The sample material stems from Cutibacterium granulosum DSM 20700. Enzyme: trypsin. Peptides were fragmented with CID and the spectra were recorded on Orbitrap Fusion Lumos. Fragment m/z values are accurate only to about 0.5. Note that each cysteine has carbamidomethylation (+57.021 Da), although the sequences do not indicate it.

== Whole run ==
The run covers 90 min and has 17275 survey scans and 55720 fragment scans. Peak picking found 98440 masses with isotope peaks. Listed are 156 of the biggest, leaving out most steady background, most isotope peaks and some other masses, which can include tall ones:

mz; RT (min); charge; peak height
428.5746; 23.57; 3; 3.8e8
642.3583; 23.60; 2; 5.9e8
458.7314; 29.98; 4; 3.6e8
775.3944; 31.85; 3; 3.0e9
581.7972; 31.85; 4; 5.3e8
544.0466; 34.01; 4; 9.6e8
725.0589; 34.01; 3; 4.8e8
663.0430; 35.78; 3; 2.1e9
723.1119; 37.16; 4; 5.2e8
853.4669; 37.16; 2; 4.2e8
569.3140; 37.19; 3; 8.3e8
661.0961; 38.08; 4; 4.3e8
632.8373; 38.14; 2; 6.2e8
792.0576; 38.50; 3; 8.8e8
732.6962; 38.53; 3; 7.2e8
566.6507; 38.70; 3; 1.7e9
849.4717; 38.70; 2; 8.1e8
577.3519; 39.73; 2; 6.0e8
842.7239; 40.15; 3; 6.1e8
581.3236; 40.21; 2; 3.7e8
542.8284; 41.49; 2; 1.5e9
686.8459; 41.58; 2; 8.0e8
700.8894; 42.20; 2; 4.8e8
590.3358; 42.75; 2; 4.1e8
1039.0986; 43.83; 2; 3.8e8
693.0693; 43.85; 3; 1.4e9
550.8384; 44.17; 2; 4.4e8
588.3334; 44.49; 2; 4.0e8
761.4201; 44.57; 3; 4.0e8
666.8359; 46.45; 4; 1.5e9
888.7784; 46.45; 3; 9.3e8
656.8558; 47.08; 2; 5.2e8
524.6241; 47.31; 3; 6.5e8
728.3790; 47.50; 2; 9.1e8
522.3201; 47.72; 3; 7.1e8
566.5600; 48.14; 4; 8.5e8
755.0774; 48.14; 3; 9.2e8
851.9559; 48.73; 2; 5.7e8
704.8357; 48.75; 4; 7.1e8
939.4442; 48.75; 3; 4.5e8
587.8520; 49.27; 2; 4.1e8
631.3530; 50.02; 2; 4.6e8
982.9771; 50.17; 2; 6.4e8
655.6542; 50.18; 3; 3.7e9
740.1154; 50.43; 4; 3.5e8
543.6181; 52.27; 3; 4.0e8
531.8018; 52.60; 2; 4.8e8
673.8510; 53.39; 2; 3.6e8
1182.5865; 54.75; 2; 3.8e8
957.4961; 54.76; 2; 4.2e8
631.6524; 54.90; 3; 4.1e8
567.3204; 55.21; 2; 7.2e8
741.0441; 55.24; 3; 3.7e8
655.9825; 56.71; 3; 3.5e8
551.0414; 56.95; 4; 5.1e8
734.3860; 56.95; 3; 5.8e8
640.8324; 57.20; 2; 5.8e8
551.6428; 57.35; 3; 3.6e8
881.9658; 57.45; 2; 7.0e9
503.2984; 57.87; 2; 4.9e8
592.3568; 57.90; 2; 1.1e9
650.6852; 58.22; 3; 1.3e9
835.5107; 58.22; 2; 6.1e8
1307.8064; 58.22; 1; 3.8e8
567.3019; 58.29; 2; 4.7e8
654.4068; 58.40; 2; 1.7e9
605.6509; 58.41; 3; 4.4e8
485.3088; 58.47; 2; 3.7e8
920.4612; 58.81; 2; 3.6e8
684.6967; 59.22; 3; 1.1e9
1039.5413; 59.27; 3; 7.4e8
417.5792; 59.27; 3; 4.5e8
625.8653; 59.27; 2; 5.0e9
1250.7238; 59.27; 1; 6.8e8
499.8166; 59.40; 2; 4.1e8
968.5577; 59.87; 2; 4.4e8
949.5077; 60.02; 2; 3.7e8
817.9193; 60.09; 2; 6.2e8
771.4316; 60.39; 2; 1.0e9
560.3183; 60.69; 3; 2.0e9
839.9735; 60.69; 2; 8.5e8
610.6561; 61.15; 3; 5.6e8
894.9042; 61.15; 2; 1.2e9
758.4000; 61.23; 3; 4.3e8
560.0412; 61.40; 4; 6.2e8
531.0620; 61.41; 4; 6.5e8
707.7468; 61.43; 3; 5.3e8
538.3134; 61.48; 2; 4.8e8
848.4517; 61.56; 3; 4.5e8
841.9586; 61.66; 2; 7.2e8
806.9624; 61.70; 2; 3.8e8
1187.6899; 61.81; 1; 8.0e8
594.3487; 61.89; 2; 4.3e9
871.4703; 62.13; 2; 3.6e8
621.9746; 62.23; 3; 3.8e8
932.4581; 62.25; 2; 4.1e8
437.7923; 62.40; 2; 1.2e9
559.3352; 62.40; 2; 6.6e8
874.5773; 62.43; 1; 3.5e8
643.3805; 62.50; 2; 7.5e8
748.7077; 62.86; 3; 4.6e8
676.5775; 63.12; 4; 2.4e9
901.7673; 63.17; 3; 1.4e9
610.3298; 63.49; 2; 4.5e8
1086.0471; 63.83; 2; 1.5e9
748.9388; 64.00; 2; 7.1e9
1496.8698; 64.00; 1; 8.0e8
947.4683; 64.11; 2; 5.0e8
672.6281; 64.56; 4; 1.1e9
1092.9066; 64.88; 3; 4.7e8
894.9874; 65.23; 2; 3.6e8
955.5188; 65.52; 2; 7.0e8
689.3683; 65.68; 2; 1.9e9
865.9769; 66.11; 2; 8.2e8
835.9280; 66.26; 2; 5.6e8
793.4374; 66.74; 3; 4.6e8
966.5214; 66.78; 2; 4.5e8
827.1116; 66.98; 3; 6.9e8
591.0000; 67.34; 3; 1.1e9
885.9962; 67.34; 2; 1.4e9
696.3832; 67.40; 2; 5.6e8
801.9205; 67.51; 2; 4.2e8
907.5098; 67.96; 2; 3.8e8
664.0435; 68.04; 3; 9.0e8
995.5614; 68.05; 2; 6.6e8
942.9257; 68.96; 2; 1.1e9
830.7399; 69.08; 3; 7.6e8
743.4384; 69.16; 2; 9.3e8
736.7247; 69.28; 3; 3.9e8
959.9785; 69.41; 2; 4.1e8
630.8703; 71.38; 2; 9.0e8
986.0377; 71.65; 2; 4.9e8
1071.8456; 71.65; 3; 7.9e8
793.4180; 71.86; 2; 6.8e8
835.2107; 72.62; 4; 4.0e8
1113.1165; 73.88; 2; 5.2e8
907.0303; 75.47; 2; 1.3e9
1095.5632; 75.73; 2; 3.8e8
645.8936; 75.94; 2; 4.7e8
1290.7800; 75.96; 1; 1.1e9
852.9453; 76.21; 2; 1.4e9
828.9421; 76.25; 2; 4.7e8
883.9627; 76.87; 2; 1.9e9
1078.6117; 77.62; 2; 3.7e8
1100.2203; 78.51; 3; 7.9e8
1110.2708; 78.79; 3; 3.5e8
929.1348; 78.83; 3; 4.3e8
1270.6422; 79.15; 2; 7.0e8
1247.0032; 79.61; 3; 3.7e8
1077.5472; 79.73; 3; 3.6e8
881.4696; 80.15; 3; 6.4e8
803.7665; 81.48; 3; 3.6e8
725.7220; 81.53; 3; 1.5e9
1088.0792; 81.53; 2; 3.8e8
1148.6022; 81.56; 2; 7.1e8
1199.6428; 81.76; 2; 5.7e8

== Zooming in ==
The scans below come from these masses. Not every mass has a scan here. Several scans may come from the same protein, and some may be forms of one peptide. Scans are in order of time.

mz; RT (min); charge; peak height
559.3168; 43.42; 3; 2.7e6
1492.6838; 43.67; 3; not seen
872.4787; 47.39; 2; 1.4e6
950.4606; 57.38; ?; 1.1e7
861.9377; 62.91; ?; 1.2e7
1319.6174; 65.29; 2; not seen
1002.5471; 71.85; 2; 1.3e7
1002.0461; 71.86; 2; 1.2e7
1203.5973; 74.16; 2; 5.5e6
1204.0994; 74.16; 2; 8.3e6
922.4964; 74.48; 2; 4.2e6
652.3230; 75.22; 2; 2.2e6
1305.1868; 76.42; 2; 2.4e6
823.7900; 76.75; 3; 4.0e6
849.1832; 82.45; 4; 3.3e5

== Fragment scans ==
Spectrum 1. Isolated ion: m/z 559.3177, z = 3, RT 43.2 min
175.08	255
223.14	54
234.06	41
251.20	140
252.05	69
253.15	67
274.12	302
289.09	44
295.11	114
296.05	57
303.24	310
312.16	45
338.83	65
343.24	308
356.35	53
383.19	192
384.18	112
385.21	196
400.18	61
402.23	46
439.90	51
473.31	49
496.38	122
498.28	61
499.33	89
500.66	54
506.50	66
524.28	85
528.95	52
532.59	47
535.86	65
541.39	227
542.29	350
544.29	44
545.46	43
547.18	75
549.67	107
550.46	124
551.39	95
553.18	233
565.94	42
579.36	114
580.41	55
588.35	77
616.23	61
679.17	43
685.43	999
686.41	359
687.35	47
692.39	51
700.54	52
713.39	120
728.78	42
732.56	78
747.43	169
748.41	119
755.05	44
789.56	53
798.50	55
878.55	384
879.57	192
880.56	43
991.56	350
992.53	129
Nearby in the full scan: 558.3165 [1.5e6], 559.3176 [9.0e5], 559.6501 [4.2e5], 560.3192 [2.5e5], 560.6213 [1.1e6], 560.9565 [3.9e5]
Best hit: HLQSIPAMIPGLDKR
P(correct): 99%
Identified fragments: [(175.08, "y1 +R"), (303.24, "y2 +K"), (588.35, "y5 +GLD"), (685.43, "y6 +P"), (343.24, "y6(2+)"), (798.50, "y7 +I"), (549.67, "y10(2+) +PAM"), (713.39, "y13(2+) +QSI"), (251.20, "b2 +HL"), (579.36, "b5 +QSI"), (338.83, "b6(2+) +P"), (747.43, "b7 +A"), (878.55, "b8 +M"), (439.90, "b8(2+)"), (991.56, "b9 +I"), (496.38, "b9(2+)"), (535.86, "b10-H2O(2+)"), (223.14, "a2"), (580.41, "b5 iso1"), (686.41, "y6 iso1"), (879.57, "b8 iso1"), (992.53, "b9 iso1")]

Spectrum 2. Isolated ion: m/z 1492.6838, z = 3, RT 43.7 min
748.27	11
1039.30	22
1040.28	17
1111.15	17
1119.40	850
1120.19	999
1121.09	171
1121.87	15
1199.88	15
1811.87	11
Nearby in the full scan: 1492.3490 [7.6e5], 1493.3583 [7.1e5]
Best hit: unassigned

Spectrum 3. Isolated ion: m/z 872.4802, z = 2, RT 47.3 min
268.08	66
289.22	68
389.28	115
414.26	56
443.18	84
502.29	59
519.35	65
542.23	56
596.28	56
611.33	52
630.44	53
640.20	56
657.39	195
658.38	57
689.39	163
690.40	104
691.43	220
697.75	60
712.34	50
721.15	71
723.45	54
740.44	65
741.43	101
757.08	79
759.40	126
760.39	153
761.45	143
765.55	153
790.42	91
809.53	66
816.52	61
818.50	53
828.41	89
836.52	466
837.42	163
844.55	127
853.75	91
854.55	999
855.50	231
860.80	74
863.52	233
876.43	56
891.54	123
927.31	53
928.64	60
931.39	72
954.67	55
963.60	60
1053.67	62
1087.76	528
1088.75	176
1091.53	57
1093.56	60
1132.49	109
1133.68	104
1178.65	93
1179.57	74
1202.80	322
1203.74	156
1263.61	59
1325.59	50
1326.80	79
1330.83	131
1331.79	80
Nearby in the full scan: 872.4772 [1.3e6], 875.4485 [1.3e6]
Best hit: TLAQQDPVTVTATLSAK
P(correct): 99%
Identified fragments: [(519.35, "y5"), (691.43, "y7 +TA"), (790.42, "y8 +V"), (891.54, "y9 +T"), (1087.76, "y11 +PV"), (1202.80, "y12 +D"), (1330.83, "y13 +Q"), (765.55, "y15(2+) +AQ"), (414.26, "b4"), (542.23, "b5 +Q"), (657.39, "b6 +D"), (954.67, "b9 +PVT"), (1053.67, "b10 +V"), (1326.80, "b13 +TAT"), (502.29, "y5-NH3"), (836.52, "b8-NH3"), (863.52, "parent-H2O(2+)"), (658.38, "b6 iso1"), (837.42, "b8-NH3 iso1"), (1088.75, "y11 iso1"), (1203.74, "y12 iso1"), (1331.79, "y13 iso1")]

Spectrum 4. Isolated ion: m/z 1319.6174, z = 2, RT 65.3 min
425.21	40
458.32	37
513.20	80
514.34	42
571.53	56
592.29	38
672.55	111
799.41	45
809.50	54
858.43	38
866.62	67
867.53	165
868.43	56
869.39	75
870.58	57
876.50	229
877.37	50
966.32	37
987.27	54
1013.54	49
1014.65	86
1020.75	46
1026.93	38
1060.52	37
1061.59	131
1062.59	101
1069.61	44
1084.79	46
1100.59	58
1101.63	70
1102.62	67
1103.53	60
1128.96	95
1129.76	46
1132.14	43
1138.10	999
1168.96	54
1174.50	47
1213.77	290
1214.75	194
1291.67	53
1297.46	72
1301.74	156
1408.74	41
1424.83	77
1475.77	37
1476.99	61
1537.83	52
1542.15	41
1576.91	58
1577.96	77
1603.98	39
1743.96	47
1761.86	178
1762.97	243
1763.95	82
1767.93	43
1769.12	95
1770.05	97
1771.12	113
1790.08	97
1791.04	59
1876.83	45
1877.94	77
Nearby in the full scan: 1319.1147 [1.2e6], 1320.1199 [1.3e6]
Best hit: no peptide assigned

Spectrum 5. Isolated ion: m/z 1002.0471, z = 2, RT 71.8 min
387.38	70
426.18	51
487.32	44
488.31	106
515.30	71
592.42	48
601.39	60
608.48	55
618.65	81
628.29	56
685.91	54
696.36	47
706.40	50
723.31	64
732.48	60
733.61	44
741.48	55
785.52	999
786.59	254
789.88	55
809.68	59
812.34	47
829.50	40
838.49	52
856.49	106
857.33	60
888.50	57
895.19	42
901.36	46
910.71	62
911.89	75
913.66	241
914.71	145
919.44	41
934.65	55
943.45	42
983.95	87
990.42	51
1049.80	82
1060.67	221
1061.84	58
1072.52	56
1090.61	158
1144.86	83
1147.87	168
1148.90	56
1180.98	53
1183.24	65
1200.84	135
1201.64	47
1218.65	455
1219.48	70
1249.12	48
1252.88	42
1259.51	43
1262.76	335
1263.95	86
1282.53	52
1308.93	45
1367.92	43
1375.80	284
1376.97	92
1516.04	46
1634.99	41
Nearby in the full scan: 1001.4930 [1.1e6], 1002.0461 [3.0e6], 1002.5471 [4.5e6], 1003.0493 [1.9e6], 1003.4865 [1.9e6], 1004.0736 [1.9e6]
Best hit: LAGSGELLDSFQPSLTVLR
P(correct): 99%
Identified fragments: [(387.38, "y3 +VLR"), (488.31, "y4 +T"), (601.39, "y5 +L"), (785.52, "y7 +PS"), (913.66, "y8 +Q"), (1060.67, "y9 +F"), (1147.87, "y10 +S"), (1262.76, "y11 +D"), (1375.80, "y12 +L"), (809.68, "y14(2+) +EL"), (515.30, "b6"), (628.29, "b7 +L"), (741.48, "b8 +L"), (856.49, "b9 +D"), (943.45, "b10 +S"), (1090.61, "b11 +F"), (1218.65, "b12 +Q"), (838.49, "b9-H2O"), (1072.52, "b11-H2O"), (487.32, "a6"), (786.59, "y7 iso1"), (857.33, "b9 iso1"), (914.71, "y8 iso1"), (1061.84, "y9 iso1"), (1148.90, "y10 iso1"), (1219.48, "b12 iso1"), (1263.95, "y11 iso1"), (1376.97, "y12 iso1")]

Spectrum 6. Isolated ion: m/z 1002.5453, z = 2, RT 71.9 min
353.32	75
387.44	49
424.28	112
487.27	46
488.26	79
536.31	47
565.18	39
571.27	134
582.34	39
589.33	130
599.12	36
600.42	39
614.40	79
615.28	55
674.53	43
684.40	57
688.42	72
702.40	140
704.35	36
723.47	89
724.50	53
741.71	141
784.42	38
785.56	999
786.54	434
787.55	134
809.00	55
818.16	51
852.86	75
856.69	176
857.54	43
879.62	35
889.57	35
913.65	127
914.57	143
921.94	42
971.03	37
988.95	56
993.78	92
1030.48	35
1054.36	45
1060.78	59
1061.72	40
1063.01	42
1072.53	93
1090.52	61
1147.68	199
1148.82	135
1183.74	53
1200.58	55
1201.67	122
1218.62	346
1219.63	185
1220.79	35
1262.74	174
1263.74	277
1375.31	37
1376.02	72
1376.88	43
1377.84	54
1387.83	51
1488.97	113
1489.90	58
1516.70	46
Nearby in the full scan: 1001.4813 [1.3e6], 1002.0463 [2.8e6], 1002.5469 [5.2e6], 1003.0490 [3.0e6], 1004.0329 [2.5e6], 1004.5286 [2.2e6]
Best hit: LAGSGELLDSFQPSLTVLR as its M+1 isotope
P(correct): 98%
Identified fragments: [(387.44, "y3 +VLR"), (488.26, "y4 +T"), (785.56, "y7 +PSL"), (913.65, "y8 +Q"), (1060.78, "y9 +F"), (1147.68, "y10 +S"), (1262.74, "y11 +D"), (1488.97, "y13 +LL"), (856.69, "b9"), (1090.52, "b11 +SF"), (1218.62, "b12 +Q"), (723.47, "b8-H2O"), (1072.53, "b11-H2O"), (1200.58, "b12-H2O"), (1201.67, "b12-NH3"), (487.27, "a6"), (600.42, "a7"), (786.54, "y7 iso1"), (857.54, "b9 iso1"), (1061.72, "y9 iso1"), (1148.82, "y10 iso1"), (1219.63, "b12 iso1"), (1489.90, "y13 iso1")]

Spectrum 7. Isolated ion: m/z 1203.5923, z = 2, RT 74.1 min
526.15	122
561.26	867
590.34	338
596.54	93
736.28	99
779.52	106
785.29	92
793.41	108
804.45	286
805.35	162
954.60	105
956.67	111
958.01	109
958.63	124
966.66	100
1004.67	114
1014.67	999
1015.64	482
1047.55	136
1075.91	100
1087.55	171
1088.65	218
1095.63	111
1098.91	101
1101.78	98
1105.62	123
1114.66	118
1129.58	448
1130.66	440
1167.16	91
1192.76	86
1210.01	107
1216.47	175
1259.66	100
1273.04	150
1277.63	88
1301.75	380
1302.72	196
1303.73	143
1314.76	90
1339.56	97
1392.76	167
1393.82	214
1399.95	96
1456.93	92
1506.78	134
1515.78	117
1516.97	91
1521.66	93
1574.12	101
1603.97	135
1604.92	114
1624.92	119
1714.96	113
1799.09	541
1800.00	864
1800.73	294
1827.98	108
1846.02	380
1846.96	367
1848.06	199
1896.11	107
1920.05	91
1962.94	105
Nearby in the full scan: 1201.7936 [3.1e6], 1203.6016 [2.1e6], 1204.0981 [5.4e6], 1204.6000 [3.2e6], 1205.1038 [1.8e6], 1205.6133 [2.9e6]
Best hit: TVIMYPEGTITADPLGWPMTGR
P(correct): 90%
Identified fragments: [(561.26, "y5"), (804.45, "y7 +GW"), (1014.67, "y9 +PL"), (1129.58, "y10 +D"), (1301.75, "y12 +TA"), (1515.78, "y14 +TI"), (1799.09, "y17 +PEG"), (1105.62, "b10"), (1277.63, "b12 +TA"), (1392.76, "b13 +D"), (1846.02, "b17"), (590.34, "b5-H2O"), (1087.55, "b10-H2O"), (1259.66, "b12-H2O"), (1827.98, "b17-H2O"), (805.35, "y7 iso1"), (1015.64, "y9 iso1"), (1302.72, "y12 iso1"), (1516.97, "y14 iso1"), (1846.96, "b17 iso1")]

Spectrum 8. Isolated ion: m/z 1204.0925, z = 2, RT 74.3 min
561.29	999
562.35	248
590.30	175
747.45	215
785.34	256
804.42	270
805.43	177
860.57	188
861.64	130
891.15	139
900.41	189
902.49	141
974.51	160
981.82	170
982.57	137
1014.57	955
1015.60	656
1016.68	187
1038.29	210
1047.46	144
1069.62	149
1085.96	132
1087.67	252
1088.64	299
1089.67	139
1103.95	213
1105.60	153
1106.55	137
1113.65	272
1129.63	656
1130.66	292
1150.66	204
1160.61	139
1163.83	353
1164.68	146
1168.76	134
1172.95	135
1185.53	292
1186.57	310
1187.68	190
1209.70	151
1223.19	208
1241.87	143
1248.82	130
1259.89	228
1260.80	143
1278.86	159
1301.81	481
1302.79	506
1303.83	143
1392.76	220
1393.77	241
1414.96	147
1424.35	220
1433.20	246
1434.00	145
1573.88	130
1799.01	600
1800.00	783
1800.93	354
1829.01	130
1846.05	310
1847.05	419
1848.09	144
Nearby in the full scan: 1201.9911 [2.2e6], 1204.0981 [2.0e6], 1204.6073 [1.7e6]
Best hit: no peptide assigned

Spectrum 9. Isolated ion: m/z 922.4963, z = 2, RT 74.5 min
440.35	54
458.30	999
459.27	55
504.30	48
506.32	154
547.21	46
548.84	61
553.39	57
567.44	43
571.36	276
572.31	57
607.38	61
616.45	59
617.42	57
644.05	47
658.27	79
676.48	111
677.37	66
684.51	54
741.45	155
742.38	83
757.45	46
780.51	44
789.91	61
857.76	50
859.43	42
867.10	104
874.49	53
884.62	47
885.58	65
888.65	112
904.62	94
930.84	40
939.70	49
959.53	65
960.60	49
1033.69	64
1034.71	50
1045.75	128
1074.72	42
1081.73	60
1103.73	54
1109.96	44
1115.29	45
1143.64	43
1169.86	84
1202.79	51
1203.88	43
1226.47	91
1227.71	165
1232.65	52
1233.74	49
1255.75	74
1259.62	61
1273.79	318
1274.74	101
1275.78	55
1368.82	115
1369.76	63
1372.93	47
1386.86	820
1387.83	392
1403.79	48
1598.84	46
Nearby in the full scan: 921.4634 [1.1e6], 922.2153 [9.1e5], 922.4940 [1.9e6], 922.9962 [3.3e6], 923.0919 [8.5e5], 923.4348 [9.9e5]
Best hit: LSAAEVADQAFGLIPDVK
P(correct): 99%
Identified fragments: [(458.30, "y4"), (684.51, "y6 +LI"), (741.45, "y7 +G"), (888.65, "y8 +F"), (959.53, "y9 +A"), (1202.79, "y11 +DQ"), (1273.79, "y12 +A"), (1372.93, "y13 +V"), (757.45, "b8"), (885.58, "b9 +Q"), (1103.73, "b11 +AF"), (1386.86, "b14 +GLI"), (1598.84, "b16 +PD"), (440.35, "y4-H2O"), (1143.64, "b12-NH3"), (1368.82, "b14-H2O"), (571.36, "b6 or y5"), (459.27, "y4 iso1"), (742.38, "y7 iso1"), (960.60, "y9 iso1"), (1203.88, "y11 iso1"), (1274.74, "y12 iso1"), (1387.83, "b14 iso1")]

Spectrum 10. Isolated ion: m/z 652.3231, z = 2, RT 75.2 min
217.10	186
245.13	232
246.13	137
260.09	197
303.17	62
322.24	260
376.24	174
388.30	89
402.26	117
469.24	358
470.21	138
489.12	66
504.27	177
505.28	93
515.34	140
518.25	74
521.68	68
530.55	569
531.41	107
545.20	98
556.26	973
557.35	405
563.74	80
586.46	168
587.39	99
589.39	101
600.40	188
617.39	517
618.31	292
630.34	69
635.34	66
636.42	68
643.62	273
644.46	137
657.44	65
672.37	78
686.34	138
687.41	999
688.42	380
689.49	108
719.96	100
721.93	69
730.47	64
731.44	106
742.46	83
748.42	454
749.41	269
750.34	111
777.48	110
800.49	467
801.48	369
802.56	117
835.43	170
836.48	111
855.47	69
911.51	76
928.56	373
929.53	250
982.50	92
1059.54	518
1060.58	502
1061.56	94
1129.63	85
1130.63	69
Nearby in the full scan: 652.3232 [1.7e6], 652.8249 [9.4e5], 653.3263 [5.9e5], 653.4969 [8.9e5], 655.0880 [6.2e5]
Best hit: LMMQLMSFFR
P(correct): 99%
Identified fragments: [(322.24, "y2 +FR"), (469.24, "y3 +F"), (556.26, "y4 +S"), (687.41, "y5 +M"), (800.49, "y6 +L"), (928.56, "y7 +Q"), (1059.54, "y8 +M"), (530.55, "y8(2+)"), (245.13, "b2 +LM"), (376.24, "b3 +M"), (504.27, "b4 +Q"), (617.39, "b5 +L"), (748.42, "b6 +M"), (835.43, "b7 +S"), (982.50, "b8 +F"), (1129.63, "b9 +F"), (911.51, "y7-NH3"), (600.40, "b5-NH3"), (730.47, "b6-H2O"), (731.44, "b6-NH3"), (217.10, "a2"), (589.39, "a5"), (643.62, "parent-H2O(2+)"), (470.21, "y3 iso1"), (557.35, "y4 iso1"), (688.42, "y5 iso1"), (749.41, "b6 iso1"), (836.48, "b7 iso1"), (929.53, "y7 iso1"), (1130.63, "b9 iso1")]

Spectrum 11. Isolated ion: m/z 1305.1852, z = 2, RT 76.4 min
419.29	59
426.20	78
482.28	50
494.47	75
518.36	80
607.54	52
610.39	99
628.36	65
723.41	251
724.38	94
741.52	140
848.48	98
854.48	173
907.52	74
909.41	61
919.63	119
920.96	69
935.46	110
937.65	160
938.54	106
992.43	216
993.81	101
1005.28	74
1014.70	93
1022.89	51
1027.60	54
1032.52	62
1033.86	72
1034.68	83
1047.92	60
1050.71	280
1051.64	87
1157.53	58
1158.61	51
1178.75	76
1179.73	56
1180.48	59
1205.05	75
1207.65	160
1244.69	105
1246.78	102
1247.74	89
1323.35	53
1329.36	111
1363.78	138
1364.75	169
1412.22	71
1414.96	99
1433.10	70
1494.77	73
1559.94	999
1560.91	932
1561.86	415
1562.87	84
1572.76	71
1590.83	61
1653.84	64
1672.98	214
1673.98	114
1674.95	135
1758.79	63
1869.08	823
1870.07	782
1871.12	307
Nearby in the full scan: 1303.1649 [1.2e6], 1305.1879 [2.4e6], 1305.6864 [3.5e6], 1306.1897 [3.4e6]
Best hit: LALSCPVPVIPVGQWGPQEVMGFK
P(correct): 90%
Identified fragments: [(482.28, "y4"), (992.43, "y9"), (1178.75, "y10 +W"), (1363.78, "y12 +GQ"), (1559.94, "y14 +PV"), (1672.98, "y15 +I"), (1869.08, "y17 +PV"), (741.52, "b7"), (937.65, "b9 +PV"), (1050.71, "b10 +I"), (1246.78, "b12 +PV"), (1674.95, "b16"), (723.41, "b7-H2O"), (919.63, "b9-H2O"), (1414.96, "b14-NH3"), (935.46, "y8 or y17(2+)"), (724.38, "b7-H2O iso1"), (938.54, "b9 iso1"), (1051.64, "b10 iso1"), (1179.73, "y10 iso1"), (1247.74, "b12 iso1"), (1560.91, "y14 iso1"), (1673.98, "y15 iso1"), (1870.07, "y17 iso1")]

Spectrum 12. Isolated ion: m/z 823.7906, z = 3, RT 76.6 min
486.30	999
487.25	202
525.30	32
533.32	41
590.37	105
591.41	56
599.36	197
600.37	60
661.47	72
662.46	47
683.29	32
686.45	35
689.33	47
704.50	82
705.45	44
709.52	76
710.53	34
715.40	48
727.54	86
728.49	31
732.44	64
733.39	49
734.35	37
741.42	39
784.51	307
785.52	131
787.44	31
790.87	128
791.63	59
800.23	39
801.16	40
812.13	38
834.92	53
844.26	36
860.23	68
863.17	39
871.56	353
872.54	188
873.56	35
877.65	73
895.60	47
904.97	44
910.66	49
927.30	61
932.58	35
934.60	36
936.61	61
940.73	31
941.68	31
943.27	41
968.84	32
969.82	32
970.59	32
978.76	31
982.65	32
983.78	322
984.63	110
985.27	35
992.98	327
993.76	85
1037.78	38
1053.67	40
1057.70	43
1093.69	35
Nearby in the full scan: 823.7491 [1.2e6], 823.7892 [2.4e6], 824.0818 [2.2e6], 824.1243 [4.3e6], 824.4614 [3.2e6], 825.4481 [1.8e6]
Best hit: KELFSVPALGWLASVSGQIPVDR
P(correct): 99%
Identified fragments: [(486.30, "y4"), (599.36, "y5 +I"), (727.54, "y6 +Q"), (784.51, "y7 +G"), (871.56, "y8 +S"), (1057.70, "y10 +SV"), (704.50, "b6"), (992.98, "b19(2+)"), (686.45, "b6-H2O"), (983.78, "b19-H2O(2+)"), (487.25, "y4 iso1"), (600.37, "y5 iso1"), (728.49, "y6 iso1"), (785.52, "y7 iso1")]

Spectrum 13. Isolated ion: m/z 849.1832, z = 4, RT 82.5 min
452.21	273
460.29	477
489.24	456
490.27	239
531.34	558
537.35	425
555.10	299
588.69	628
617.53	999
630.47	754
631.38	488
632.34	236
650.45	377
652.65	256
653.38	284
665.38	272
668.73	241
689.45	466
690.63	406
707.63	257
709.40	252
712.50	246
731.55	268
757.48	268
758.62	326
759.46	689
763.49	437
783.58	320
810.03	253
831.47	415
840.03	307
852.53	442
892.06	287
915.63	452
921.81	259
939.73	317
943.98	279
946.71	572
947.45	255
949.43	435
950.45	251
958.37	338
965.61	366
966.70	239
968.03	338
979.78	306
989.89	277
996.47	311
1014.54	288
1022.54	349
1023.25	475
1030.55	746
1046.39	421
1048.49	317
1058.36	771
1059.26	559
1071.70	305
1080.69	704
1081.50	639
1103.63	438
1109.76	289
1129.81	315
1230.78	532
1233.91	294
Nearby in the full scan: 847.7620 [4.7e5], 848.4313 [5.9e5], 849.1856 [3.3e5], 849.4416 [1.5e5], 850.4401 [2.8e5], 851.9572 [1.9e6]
Best hit: not identified

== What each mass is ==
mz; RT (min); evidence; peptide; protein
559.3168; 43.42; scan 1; HLQSIPAMIPGLDKR; non-specific serine/threonine protein kinase (U1F6F5)
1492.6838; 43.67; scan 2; unknown; -
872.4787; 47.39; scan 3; TLAQQDPVTVTATLSAK; non-specific serine/threonine protein kinase (U1F6F5)
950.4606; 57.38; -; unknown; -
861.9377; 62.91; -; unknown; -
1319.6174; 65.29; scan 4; unknown; -
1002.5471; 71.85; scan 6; LAGSGELLDSFQPSLTVLR as its M+1 isotope; HigA family addiction module antidote protein (U1F7U3)
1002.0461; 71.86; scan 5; LAGSGELLDSFQPSLTVLR; HigA family addiction module antidote protein (U1F7U3)
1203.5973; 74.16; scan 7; TVIMYPEGTITADPLGWPMTGR; Acyltransferase (U1F1G7)
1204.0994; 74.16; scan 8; unknown; -
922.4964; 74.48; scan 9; LSAAEVADQAFGLIPDVK; non-specific serine/threonine protein kinase (U1F6F5)
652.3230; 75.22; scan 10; LMMQLMSFFR; HigA family addiction module antidote protein (U1F7U3)
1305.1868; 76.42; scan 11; LALSCPVPVIPVGQWGPQEVMGFK; Acyltransferase (U1F1G7)
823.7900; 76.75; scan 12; KELFSVPALGWLASVSGQIPVDR; Acyltransferase (U1F1G7)
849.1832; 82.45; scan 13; unknown; -

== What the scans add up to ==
- Scans 1, 3 and 9: 3 peptides of non-specific serine/threonine protein kinase (H641_09773, U1F6F5). These scans cover residues 229-243, 260-277 and 499-515 of its 664 residues.
- Scans 5, 6 and 10: 2 peptides of HigA family addiction module antidote protein (H641_09643, U1F7U3). These scans cover residues 89-107 and 122-131 of its 363 residues.
- Scans 7, 11 and 12: 3 peptides of Acyltransferase (H641_02404, U1F1G7). These scans cover residues 80-102, 123-144 and 150-173 of its 262 residues.